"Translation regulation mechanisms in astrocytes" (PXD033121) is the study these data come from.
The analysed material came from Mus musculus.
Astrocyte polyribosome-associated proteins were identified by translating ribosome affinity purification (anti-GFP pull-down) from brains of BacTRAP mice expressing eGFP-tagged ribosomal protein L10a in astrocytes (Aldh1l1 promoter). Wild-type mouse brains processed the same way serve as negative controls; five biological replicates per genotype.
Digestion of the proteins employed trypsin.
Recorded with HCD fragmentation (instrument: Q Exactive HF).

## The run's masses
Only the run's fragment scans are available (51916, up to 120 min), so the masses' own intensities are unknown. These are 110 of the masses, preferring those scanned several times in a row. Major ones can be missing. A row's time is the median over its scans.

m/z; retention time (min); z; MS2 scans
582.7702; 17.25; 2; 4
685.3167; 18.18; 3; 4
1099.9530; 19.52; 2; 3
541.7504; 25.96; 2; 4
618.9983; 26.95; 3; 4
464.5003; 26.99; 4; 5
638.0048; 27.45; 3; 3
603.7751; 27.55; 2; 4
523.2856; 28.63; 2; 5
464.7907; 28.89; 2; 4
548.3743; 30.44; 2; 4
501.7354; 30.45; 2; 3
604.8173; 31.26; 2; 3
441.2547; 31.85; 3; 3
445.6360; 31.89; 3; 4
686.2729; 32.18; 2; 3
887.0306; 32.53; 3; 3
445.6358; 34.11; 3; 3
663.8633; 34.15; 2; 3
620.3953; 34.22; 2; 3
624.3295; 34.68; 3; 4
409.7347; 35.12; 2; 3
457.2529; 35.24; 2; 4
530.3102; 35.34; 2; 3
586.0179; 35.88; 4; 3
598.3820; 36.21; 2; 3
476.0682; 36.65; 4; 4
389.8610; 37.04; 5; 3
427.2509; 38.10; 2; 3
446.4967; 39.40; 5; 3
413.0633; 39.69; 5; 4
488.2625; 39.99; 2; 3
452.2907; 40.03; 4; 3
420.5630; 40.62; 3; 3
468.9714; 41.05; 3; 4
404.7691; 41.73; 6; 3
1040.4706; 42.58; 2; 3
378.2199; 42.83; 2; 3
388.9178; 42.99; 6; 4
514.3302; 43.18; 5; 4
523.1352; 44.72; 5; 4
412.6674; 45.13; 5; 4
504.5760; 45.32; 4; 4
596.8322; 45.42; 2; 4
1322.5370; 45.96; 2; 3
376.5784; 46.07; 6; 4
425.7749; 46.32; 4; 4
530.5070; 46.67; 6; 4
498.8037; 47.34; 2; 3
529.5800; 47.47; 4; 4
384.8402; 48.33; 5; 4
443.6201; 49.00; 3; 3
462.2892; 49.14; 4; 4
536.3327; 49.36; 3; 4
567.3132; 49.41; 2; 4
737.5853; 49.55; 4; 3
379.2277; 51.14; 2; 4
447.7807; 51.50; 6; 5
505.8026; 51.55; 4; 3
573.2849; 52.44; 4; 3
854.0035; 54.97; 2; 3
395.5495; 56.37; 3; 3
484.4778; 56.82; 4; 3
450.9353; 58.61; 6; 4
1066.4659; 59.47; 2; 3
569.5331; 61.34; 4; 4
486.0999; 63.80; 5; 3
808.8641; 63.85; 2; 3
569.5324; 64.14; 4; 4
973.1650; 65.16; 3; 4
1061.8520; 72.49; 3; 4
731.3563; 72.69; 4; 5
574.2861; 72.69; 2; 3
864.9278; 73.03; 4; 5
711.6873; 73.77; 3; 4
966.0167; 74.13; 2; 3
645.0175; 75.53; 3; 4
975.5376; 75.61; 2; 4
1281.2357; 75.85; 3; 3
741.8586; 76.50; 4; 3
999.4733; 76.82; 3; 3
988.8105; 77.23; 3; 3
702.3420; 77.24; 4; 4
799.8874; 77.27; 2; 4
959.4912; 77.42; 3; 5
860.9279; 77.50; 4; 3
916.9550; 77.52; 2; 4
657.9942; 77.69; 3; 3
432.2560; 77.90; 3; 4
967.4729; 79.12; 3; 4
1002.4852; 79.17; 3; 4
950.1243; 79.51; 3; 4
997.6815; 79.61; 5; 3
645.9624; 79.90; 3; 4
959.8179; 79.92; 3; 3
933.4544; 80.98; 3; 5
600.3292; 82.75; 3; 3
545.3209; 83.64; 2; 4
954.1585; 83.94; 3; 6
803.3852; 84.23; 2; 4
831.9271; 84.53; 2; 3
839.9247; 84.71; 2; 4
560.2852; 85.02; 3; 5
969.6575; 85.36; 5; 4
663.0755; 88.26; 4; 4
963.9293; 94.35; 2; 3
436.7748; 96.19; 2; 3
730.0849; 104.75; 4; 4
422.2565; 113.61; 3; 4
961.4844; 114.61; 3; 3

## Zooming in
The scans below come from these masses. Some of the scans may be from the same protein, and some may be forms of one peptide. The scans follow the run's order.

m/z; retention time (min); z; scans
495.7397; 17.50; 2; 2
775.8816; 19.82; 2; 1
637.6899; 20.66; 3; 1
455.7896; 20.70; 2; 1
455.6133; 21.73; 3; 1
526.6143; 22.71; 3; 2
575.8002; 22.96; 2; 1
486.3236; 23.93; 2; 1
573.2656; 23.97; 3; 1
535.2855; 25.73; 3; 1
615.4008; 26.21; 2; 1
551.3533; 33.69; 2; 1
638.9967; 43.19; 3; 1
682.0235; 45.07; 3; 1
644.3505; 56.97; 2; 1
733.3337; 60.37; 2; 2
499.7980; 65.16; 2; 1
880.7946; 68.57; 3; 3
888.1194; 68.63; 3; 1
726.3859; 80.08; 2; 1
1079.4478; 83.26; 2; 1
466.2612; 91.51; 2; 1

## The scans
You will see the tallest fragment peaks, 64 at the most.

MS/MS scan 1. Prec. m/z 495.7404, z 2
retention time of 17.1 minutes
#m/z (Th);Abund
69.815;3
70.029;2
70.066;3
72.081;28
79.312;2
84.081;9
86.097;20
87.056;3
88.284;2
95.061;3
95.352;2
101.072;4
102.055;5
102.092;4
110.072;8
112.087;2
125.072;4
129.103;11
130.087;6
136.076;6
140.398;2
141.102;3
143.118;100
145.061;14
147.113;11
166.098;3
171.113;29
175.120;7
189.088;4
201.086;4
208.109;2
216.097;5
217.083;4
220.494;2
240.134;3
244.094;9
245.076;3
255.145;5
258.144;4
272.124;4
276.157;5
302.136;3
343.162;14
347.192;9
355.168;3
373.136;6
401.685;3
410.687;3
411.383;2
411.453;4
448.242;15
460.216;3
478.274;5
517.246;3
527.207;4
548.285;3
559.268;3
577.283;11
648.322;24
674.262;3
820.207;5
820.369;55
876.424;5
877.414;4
Peptide: AVD(+57.02)AETAEK
Reliability: probable
Assigned peaks:
147.11	y1
276.16	y2
347.19	y3
448.24	y4
577.28	y5
648.32	y6
820.37	y7
410.69	y7++
171.11	b2
343.16	b3
129.10	y1-H2O
130.09	y1-NH3
258.14	y2-H2O
559.27	y5-H2O
401.69	y7-H2O++
143.12	a2
201.09	internal-AE
216.10	internal-D(+57.02)A-CO
244.09	internal-D(+57.02)A
272.12	internal-VD(+57.02)
302.14	internal-AET
373.14	internal-D(+57.02)AE
72.08	imm. V
84.08	imm. K-NH3
102.06	imm. E

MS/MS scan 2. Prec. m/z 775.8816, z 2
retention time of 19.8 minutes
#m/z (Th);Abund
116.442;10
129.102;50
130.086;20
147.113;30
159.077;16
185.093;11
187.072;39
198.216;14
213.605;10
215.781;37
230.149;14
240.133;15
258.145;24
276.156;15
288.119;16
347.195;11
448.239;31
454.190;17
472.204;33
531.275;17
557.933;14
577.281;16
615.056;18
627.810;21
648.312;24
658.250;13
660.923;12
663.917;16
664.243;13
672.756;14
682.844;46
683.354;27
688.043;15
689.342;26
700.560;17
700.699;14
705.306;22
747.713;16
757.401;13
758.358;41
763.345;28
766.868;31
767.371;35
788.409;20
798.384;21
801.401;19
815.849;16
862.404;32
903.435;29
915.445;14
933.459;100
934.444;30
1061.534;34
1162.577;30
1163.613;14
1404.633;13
Compared with scan 1, this peptide measures about 560.28 Da heavier. Recurring here: scan 1's y1, y2, y3, y4, y5 and y6. Shifted by that mass: that scan's b3 to 903.44 (b9 here).
Peptide: GETTTKAVDAETAEK
Reliability: secure
Assigned peaks:
147.11	y1
276.16	y2
347.20	y3
448.24	y4
577.28	y5
648.31	y6
763.35	y7
862.40	y8
933.46	y9
1061.53	y10
531.28	y10++
1162.58	y11
682.84	y13++
187.07	b2
288.12	b3
689.34	b7
788.41	b8
903.44	b9
1404.63	b14
129.10	y1-H2O
130.09	y1-NH3
258.15	y2-H2O
915.45	y9-H2O
472.20	b5-H2O
159.08	a2
766.87	precursor-H2O++
767.37	precursor-NH3++
230.15	internal-TK

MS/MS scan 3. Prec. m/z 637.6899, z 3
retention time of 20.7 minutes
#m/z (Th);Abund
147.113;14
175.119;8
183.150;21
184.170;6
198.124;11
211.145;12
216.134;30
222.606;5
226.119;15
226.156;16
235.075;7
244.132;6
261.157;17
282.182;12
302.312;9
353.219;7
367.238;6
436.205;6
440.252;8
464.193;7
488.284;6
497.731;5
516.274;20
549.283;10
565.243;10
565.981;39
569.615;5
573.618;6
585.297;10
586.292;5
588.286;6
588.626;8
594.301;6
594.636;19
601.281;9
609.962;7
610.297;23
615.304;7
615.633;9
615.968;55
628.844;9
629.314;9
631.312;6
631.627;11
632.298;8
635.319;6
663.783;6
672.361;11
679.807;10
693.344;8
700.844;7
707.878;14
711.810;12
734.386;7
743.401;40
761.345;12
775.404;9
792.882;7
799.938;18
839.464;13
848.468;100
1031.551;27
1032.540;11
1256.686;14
Peptide: SKPLAASPKPGALKESSDK
Reliability: secure
Assigned peaks:
147.11	y1
436.21	y4
565.24	y5
693.34	y6
1031.55	y10
516.27	y10++
1256.69	y12
628.84	y12++
672.36	y13++
707.88	y14++
743.40	y15++
799.94	y16++
848.47	y17++
565.98	y17+++
216.13	b2
244.13	y2-H2O
734.39	y15-H2O++
839.46	y17-H2O++
198.12	b2-H2O
183.15	internal-PL-CO
211.15	internal-PL
226.12	internal-PGA
226.16	internal-KP
282.18	internal-PLA
353.22	internal-PLAA
440.25	internal-PLAAS

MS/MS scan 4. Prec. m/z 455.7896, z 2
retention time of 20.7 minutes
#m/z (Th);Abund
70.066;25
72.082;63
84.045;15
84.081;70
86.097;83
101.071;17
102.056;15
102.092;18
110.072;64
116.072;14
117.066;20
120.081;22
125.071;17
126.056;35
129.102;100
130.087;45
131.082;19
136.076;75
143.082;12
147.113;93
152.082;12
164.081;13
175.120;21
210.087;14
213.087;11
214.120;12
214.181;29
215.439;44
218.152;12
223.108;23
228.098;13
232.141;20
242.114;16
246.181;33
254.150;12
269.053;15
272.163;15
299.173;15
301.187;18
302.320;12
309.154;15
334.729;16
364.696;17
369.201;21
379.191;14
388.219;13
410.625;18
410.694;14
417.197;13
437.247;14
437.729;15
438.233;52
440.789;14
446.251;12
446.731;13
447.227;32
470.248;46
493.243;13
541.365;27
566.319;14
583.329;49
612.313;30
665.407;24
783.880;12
Peptide: (+26.02)-SQKPVVVK
Reliability: probable
Assigned peaks:
147.11	y1
246.18	y2
541.37	y5
242.11	b2
566.32	b5
665.41	b6
129.10	y1-H2O
130.09	y1-NH3
214.12	a2
70.07	imm. P
72.08	imm. V
84.05	imm. Q-NH3
84.08	imm. K-NH3
101.07	imm. Q

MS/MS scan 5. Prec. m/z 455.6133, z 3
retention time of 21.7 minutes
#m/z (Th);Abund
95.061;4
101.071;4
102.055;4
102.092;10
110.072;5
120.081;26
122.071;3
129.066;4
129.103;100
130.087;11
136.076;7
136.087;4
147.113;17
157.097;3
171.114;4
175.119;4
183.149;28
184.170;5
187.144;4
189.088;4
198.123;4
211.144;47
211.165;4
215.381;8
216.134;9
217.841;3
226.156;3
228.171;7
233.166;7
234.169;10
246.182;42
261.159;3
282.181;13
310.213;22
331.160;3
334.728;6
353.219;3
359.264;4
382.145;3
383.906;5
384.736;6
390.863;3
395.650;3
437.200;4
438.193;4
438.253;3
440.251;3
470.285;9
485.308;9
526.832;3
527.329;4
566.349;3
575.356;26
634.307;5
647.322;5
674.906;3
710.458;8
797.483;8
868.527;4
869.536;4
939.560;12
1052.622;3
Relative to scan 3, this peptide measures about 546.23 Da lighter. Shared peaks include that scan's b2 and y1. Moved by the same mass, divided by the ion's charge: that scan's y12 to 710.46 (y7 here), y15++ to 470.29 (y10++ here), y16++ to 526.83 (y11++ here), y17++ to 575.36 (y12++ here), y17+++ to 383.91 (y12+++ here).
Peptide: SKPLAASPKPGALK
Reliability: secure
Assigned peaks:
147.11	y1
485.31	y5
710.46	y7
797.48	y8
868.53	y9
939.56	y10
470.29	y10++
526.83	y11++
575.36	y12++
383.91	y12+++
216.13	b2
157.10	b3++
129.10	y1-H2O
130.09	y1-NH3
566.35	y12-H2O++
198.12	b2-H2O
282.18	internal-PLA
353.22	internal-PLAA
440.25	internal-PLAAS
527.33	y11++ isotope
869.54	y9 isotope

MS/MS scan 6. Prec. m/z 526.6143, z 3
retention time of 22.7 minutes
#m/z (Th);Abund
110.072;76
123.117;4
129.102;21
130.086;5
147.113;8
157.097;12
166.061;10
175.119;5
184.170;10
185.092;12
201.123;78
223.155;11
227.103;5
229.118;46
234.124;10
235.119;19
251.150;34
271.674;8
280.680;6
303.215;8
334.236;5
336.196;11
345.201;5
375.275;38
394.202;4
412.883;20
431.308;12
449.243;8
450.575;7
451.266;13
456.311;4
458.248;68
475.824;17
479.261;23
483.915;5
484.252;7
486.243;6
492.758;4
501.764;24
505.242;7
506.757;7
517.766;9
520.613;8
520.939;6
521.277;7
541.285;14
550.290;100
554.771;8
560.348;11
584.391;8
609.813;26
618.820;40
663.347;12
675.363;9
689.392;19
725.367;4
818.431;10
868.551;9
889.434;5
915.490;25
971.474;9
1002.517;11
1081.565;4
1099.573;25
Peptide: DLLHPSPEEEKRK
Reliability: secure
Assigned peaks:
147.11	y1
303.22	y2
431.31	y3
560.35	y4
280.68	y4++
689.39	y5
345.20	y5++
818.43	y6
915.49	y7
458.25	y7++
1002.52	y8
501.76	y8++
1099.57	y9
550.29	y9++
618.82	y10++
412.88	y10+++
675.36	y11++
450.58	y11+++
229.12	b2
479.26	b4
663.35	b6
889.43	b8
129.10	y1-H2O
130.09	y1-NH3
271.67	y4-H2O++
336.20	y5-H2O++
449.24	y7-H2O++
492.76	y8-H2O++
1081.57	y9-H2O
541.29	y9-H2O++
609.81	y10-H2O++
201.12	a2
451.27	a4
520.61	precursor-H2O+++
520.94	precursor-NH3+++
157.10	internal-PS-CO
185.09	internal-PS
223.16	internal-LH-CO
227.10	internal-PE
235.12	internal-HP
251.15	internal-LH
110.07	imm. H
521.28	precursor-NH3+++ isotope

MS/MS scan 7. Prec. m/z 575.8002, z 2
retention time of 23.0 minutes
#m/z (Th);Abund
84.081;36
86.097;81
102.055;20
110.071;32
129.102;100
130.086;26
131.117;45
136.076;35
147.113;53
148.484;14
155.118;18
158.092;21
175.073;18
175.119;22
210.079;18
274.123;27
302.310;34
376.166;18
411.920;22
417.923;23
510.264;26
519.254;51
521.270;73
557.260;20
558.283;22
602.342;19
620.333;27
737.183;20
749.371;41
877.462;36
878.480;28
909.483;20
Peptide: LC(+57.02)KEVPNYK
Reliability: secure
Assigned peaks:
147.11	y1
521.27	y4
620.33	y5
749.37	y6
877.46	y7
519.25	y8++
274.12	b2
129.10	y1-H2O
130.09	y1-NH3
84.08	imm. K-NH3
86.10	imm. L/I
102.06	imm. E
136.08	imm. Y

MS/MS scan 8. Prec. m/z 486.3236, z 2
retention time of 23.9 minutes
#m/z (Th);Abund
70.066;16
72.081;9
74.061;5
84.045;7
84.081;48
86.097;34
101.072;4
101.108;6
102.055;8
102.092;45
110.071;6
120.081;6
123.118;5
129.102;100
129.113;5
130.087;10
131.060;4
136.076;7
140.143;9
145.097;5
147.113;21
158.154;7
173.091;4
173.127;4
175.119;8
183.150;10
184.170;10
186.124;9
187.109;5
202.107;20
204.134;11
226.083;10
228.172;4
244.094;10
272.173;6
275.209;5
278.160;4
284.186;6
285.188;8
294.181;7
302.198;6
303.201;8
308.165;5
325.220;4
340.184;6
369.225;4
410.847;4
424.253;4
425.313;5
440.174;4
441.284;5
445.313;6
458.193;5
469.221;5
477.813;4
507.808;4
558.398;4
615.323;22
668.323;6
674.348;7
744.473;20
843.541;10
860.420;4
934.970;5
Peptide: KVWIGIKK
Reliability: secure
Assigned peaks:
147.11	y1
275.21	y2
445.31	y4
558.40	y5
744.47	y6
843.54	y7
228.17	b2
129.10	y1-H2O
130.09	y1-NH3
101.11	a1
477.81	precursor-NH3++
72.08	imm. V
84.08	imm. K-NH3
86.10	imm. L/I

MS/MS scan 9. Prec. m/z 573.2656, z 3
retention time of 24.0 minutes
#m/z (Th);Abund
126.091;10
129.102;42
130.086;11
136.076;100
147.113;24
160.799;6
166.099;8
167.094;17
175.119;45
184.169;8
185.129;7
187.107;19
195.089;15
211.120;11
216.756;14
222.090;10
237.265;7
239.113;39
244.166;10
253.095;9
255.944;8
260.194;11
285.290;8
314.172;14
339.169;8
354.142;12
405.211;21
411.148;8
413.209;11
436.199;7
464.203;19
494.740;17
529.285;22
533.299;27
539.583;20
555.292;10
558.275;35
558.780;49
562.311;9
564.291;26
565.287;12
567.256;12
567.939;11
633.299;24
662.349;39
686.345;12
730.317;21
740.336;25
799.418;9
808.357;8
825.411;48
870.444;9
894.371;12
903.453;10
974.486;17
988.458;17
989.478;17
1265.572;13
Peptide: THDVGGYYYEKTER
Reliability: secure
Assigned peaks:
175.12	y1
405.21	y3
533.30	y4
662.35	y5
825.41	y6
413.21	y6++
988.46	y7
494.74	y7++
1265.57	y10
633.30	y10++
740.34	y12++
539.58	y13+++
239.11	b2
354.14	b3
567.26	b6
730.32	b7
211.12	a2
253.10	internal-HD
136.08	imm. Y

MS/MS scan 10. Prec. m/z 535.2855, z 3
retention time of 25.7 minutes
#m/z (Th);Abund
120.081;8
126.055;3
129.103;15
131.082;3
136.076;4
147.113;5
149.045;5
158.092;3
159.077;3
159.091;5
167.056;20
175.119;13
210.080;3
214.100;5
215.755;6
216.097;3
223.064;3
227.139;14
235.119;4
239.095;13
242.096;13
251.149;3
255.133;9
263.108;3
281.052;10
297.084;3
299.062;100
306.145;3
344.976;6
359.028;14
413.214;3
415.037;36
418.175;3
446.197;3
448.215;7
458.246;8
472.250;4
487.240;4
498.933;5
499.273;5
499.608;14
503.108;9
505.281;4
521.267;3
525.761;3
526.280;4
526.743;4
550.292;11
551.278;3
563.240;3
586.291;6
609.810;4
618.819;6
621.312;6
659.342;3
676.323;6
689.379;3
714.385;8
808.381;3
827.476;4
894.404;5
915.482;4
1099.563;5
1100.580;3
Peptide: (+26.02)-DLLHPSPEEEKRK
Reliability: outside chance
Assigned peaks:
147.11	y1
915.48	y7
458.25	y7++
1099.56	y9
550.29	y9++
618.82	y10++
255.13	b2
505.28	b4
129.10	y1-H2O
609.81	y10-H2O++
227.14	a2

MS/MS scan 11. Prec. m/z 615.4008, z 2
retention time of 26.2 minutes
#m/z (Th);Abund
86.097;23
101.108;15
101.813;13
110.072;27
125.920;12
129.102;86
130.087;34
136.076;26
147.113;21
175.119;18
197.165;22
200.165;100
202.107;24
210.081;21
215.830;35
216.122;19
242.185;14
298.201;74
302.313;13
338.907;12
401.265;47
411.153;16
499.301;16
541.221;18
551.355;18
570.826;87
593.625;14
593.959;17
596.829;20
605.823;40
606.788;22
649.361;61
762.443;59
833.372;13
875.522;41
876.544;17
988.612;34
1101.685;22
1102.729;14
Peptide: KLLIIGTTSRK
Reliability: secure
Assigned peaks:
147.11	y1
649.36	y6
762.44	y7
875.52	y8
988.61	y9
1101.69	y10
551.36	y10++
242.19	b2
129.10	y1-H2O
130.09	y1-NH3
101.11	a1
86.10	imm. L/I

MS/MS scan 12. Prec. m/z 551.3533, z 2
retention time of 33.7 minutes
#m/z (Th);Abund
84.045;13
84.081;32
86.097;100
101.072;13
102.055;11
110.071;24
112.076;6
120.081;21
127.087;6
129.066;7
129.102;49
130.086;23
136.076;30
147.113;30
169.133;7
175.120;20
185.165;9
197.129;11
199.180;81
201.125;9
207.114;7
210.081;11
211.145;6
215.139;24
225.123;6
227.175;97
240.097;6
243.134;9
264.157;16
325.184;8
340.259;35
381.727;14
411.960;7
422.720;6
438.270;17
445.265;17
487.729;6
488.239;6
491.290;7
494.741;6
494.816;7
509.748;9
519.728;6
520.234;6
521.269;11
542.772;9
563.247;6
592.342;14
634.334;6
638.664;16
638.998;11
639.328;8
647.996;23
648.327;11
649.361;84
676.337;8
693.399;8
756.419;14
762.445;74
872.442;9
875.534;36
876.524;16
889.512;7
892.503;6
Relative to scan 11, this peptide measures about 128.10 Da lighter. Shared peaks include scan 11's y1, y6, y7 and y8.
Peptide: LLIIGTTSRK
Reliability: secure
Assigned peaks:
147.11	y1
491.29	y4
592.34	y5
649.36	y6
325.18	y6++
762.45	y7
381.73	y7++
875.53	y8
438.27	y8++
494.82	y9++
227.18	b2
340.26	b3
129.10	y1-H2O
130.09	y1-NH3
199.18	a2
84.08	imm. K-NH3
86.10	imm. L/I

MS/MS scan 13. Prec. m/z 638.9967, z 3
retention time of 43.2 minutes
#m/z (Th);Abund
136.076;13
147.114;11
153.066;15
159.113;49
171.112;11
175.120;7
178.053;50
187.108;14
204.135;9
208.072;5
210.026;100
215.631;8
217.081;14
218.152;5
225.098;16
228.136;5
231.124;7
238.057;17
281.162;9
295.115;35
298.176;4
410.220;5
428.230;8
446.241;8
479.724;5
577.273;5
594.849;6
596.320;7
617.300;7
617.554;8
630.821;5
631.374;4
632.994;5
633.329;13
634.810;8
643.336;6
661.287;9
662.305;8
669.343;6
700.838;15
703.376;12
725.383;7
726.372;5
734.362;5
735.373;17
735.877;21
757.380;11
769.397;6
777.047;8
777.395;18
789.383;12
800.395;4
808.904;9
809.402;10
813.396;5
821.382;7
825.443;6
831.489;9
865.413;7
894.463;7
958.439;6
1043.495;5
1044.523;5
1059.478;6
Peptide: (+42.01)-AGKFPSLLTHNENM(+15.99)VAK
Reliability: favoured
Assigned peaks:
147.11	y1
218.15	y2
159.11	y3++
821.38	y7
958.44	y8
479.72	y8++
1059.48	y9
643.34	y11++
735.37	y13++
808.90	y14++
446.24	b4
669.34	b12++
726.37	b13++
757.38	y7-CH4SO
634.81	y11-NH3++
703.38	y13-CH4SO++
800.40	y14-NH3++
153.07	b2-H2O
281.16	b3-H2O
428.23	b4-H2O
596.32	b11-NH3++
632.99	precursor-H2O+++
633.33	precursor-NH3+++
298.18	internal-PSL
735.88	y13++ isotope
809.40	y14++ isotope

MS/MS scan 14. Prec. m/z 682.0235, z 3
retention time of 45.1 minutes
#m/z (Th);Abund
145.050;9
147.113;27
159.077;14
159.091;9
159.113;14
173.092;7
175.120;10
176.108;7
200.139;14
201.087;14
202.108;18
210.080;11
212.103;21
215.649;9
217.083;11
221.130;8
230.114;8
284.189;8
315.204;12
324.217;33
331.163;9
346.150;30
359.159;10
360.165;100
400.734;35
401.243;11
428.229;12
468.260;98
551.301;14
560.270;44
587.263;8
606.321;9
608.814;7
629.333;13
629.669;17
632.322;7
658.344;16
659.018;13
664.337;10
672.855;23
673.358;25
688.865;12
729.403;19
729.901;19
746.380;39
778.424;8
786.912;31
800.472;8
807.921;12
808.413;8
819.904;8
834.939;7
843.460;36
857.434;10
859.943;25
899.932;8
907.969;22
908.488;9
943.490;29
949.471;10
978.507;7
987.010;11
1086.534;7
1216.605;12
Peptide: ASAELDIKDVSDERLSPAK
Reliability: secure
Assigned peaks:
147.11	y1
315.20	y3
800.47	y7
400.73	y7++
551.30	y10++
1216.61	y11
608.81	y11++
672.86	y12++
729.40	y13++
786.91	y14++
843.46	y15++
907.97	y16++
629.33	y17+++
987.01	y18++
658.34	y18+++
159.08	b2
230.11	b3
359.16	b4
587.26	b6
943.49	b9
949.47	b18++
200.14	y2-H2O
664.34	y12-NH3++
834.94	y15-NH3++
978.51	y18-NH3++
212.10	b3-H2O
331.16	a4
629.67	y17+++ isotope
673.36	y12++ isotope
729.90	y13++ isotope

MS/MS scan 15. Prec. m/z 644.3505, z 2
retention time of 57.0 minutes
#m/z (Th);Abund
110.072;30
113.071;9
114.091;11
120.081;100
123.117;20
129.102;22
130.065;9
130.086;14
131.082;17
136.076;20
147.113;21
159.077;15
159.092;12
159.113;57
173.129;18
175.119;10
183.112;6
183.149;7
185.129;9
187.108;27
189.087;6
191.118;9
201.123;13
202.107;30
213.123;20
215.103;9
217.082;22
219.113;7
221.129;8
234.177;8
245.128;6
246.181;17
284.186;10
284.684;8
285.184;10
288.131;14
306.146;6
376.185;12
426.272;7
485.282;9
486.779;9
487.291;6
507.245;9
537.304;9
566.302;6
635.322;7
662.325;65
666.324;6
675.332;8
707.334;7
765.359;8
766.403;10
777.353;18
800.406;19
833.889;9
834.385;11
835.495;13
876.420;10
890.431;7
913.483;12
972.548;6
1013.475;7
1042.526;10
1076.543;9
Peptide: DVTHSIIFEVK
Reliability: secure
Assigned peaks:
147.11	y1
246.18	y2
835.50	y7
972.55	y8
486.78	y8++
537.30	y9++
215.10	b2
766.40	b7
913.48	b8
1042.53	b9
129.10	y1-H2O
130.09	y1-NH3
635.32	b6-H2O
187.11	a2
376.19	internal-FEV
110.07	imm. H
120.08	imm. F
Likely interfering peptide: GTFASLSELHC(+57.02)DKLHVDPENFR/4 at m/z 643.81, with b2 159.08, y1 175.12, b3 306.15, y5 662.33, y6 777.35, y7 876.42, y8 1013.48

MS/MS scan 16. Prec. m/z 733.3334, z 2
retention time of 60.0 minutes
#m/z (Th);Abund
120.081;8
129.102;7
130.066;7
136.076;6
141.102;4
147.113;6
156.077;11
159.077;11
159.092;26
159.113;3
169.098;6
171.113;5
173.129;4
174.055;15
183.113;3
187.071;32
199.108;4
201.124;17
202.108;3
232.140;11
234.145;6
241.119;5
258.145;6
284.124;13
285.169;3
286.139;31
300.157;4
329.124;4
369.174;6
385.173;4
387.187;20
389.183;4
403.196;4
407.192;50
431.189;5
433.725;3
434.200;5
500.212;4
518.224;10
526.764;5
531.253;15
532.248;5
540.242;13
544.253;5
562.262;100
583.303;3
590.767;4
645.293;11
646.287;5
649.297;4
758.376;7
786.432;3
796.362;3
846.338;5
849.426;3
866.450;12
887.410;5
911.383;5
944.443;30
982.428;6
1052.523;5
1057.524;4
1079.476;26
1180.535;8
Peptide: no peptide assigned

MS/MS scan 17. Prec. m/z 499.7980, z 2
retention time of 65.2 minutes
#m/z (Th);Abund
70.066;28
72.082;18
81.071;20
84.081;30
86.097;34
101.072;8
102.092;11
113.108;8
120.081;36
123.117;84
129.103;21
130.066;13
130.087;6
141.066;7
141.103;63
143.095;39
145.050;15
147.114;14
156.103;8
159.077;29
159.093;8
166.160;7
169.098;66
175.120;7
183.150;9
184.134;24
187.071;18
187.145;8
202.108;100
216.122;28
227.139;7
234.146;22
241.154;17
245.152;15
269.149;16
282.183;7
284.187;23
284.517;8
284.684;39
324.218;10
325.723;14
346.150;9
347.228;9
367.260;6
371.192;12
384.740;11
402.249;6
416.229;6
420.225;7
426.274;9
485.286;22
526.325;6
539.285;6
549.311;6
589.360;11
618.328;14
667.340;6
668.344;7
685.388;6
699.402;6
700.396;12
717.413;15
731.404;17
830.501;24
Peptide: (+26.02)-AALQELLSK
Reliability: probable
Assigned peaks:
147.11	y1
234.15	y2
347.23	y3
589.36	y5
717.41	y6
830.50	y7
169.10	b2
282.18	b3
539.29	b5
129.10	y1-H2O
130.09	y1-NH3
699.40	y6-H2O
700.40	y6-NH3
70.07	a1
141.10	a2
371.19	internal-LQE
84.08	imm. K-NH3
86.10	imm. L/I
101.07	imm. Q

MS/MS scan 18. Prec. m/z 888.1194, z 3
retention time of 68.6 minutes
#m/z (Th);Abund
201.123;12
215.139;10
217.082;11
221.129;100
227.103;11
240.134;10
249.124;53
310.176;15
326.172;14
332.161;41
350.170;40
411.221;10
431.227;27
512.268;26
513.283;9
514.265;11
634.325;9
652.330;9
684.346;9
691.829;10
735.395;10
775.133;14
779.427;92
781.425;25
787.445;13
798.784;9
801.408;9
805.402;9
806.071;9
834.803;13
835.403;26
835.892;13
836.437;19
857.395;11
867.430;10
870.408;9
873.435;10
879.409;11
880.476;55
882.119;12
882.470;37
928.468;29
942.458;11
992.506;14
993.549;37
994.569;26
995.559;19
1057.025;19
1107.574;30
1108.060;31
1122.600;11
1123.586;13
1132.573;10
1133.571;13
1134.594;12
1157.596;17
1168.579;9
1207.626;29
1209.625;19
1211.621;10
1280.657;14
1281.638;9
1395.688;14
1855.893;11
Peptide: TFTVTEKPEVIDASELTPAVTTYK and a sodium ion in place of a proton (+21.982 Da), position not fixed by the fragments
Reliability: probable
Assigned peaks:
310.18	y2
411.22	y3
512.27	y4
779.43	y7
880.48	y8
993.55	y9
1122.60	y10
1209.63	y11
1280.66	y12
1395.69	y13
928.47	y17++
992.51	y18++
1057.03	y19++
1107.57	y20++
1207.63	y22++
249.12	b2
350.17	b3
634.33	b11++
835.40	b15++
942.46	b17++
332.16	b3-H2O
431.23	b4-H2O
1168.58	b22-NH3++
221.13	a2
882.12	precursor-H2O+++
201.12	internal-TV
215.14	internal-LT
217.08	internal-SE

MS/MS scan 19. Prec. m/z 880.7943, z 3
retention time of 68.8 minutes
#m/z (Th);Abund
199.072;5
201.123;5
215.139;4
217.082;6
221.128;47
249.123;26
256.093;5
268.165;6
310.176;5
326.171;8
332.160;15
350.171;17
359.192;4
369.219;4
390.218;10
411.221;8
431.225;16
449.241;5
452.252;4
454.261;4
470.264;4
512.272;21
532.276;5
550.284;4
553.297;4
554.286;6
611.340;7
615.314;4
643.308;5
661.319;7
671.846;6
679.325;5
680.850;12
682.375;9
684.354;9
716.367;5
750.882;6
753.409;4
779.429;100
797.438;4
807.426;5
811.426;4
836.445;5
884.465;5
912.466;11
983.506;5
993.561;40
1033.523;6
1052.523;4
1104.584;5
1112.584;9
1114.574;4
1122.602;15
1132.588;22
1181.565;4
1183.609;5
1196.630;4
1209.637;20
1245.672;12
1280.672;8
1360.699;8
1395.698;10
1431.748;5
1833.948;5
Relative to scan 18, this peptide measures about 21.98 Da lighter. The peaks in common include that scan's y3, y4, y7, y9, y10, y11, y12 and y13. Moved by the same mass, divided by the ion's charge: that scan's y22++ to 1196.63.
Peptide: TFTVTEKPEVIDASELTPAVTTYK
Reliability: secure
Assigned peaks:
310.18	y2
411.22	y3
512.27	y4
611.34	y5
682.38	y6
779.43	y7
390.22	y7++
993.56	y9
1122.60	y10
1209.64	y11
1280.67	y12
1395.70	y13
1833.95	y17
1196.63	y22++
249.12	b2
350.17	b3
449.24	b4
550.28	b5
679.33	b6
807.43	b7
1033.52	b9
1132.59	b10
1245.67	b11
1360.70	b12
680.85	b12++
1431.75	b13
716.37	b13++
1104.58	y10-H2O
553.30	y10-NH3++
332.16	b3-H2O
431.23	b4-H2O
532.28	b5-H2O
661.32	b6-H2O
1114.57	b10-H2O
671.85	b12-H2O++
750.88	b14-H2O++
221.13	a2
199.07	internal-SE-H2O
201.12	internal-TV
215.14	internal-LT
217.08	internal-SE
268.17	internal-PAV
326.17	internal-PEV
359.19	internal-TEK
470.26	internal-PAVTT
554.29	internal-PEVID

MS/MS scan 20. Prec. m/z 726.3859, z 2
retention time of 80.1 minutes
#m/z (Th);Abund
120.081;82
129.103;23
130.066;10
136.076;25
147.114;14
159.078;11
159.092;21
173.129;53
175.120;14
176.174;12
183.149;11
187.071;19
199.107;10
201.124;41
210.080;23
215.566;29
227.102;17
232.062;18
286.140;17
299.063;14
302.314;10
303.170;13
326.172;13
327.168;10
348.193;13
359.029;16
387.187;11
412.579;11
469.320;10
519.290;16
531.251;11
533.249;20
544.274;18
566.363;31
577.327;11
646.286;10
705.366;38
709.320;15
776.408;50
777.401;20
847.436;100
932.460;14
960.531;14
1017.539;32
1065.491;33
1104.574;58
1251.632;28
Peptide: SIFSGIAAWSSVAR
Reliability: secure
Assigned peaks:
175.12	y1
519.29	y5
705.37	y6
776.41	y7
847.44	y8
960.53	y9
1017.54	y10
1104.57	y11
1251.63	y12
201.12	b2
348.19	b3
544.27	y11-NH3++
173.13	a2
120.08	imm. F
159.09	imm. W

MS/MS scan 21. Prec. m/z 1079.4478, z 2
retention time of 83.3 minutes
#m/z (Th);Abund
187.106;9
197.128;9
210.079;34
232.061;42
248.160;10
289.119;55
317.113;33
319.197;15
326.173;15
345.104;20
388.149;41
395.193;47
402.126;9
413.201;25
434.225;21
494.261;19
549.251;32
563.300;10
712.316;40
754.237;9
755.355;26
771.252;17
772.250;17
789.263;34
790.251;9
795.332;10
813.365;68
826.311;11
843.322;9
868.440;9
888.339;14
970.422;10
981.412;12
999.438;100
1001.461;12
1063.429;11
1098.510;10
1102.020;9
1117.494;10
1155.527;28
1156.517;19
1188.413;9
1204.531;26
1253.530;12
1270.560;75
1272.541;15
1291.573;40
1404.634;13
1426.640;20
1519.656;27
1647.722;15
Peptide: none found

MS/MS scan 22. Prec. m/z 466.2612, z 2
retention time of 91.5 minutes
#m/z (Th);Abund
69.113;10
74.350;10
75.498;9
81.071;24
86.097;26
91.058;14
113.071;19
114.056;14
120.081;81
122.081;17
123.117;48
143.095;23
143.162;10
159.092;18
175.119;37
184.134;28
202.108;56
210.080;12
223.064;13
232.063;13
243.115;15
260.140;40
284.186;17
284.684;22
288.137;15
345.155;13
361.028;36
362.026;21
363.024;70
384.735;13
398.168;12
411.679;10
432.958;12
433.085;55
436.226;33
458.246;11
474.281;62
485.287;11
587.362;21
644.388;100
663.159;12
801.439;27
Peptide: (+26.02)-NFGIWLR
Reliability: probable
Assigned peaks:
175.12	y1
474.28	y3
587.36	y4
644.39	y5
288.14	b2
345.16	b3
458.25	b4
113.07	a1
260.14	a2
86.10	imm. L/I
120.08	imm. F
159.09	imm. W

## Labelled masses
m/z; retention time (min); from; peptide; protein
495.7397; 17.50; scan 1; AVD(+57.02)AETAEK; spg of Streptococcus sp., a contaminant
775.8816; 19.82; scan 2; GETTTKAVDAETAEK; spg of Streptococcus sp., a contaminant
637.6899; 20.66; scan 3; SKPLAASPKPGALKESSDK; Map1b
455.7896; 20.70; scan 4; (+26.02)-SQKPVVVK; Rpl28
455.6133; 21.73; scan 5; SKPLAASPKPGALK; Map1b
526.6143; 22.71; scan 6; DLLHPSPEEEKRK; Rps27
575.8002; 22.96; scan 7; LC(+57.02)KEVPNYK; Rps25
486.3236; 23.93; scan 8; KVWIGIKK; Nsf
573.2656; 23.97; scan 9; THDVGGYYYEKTER; Map1b
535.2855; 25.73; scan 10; (+26.02)-DLLHPSPEEEKRK (only a guess); Rps27, if the peptide is right
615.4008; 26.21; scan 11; KLLIIGTTSRK; Nsf
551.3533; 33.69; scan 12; LLIIGTTSRK; Nsf
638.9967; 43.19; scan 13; (+42.01)-AGKFPSLLTHNENM(+15.99)VAK (uncertain); Rpl10a, if the peptide is right
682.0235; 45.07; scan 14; ASAELDIKDVSDERLSPAK; Map1b
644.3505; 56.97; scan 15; DVTHSIIFEVK; Atg7
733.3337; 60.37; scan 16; no label; -
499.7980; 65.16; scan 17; (+26.02)-AALQELLSK; Rps25
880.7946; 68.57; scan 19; TFTVTEKPEVIDASELTPAVTTYK; spg of Streptococcus sp., a contaminant
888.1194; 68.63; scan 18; TFTVTEKPEVIDASELTPAVTTYK and a sodium ion in place of a proton (+21.982 Da), position not fixed by the fragments; spg of Streptococcus sp., a contaminant
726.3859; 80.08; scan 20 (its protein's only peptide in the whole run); SIFSGIAAWSSVAR; Mtdh (rests on one peptide)
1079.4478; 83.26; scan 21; no label; -
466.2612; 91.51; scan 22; (+26.02)-NFGIWLR; Rpl18a

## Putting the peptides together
- Scans 1, 2, 18 and 19: 3 peptides of Immunoglobulin G-binding protein G (spg, P06654, Streptococcus sp.), a common contaminant. These scans cover residues 277-300 and 310-324 of its 448 residues.
- Scans 3, 5, 9 and 14: 4 peptides of Microtubule-associated protein 1B (Map1b, P14873). These scans cover residues 1232-1250, 1894-1907 and 2261-2279 of its 2464 residues.
- Scans 7 and 17: 2 peptides of Small ribosomal subunit protein eS25 (Rps25, P62852). These scans cover residues 58-66 and 86-94 of its 125 residues.
- Scans 8, 11 and 12: 3 peptides of Vesicle-fusing ATPase (Nsf, P46460). These scans cover residues 639-649 and 702-709 of its 744 residues.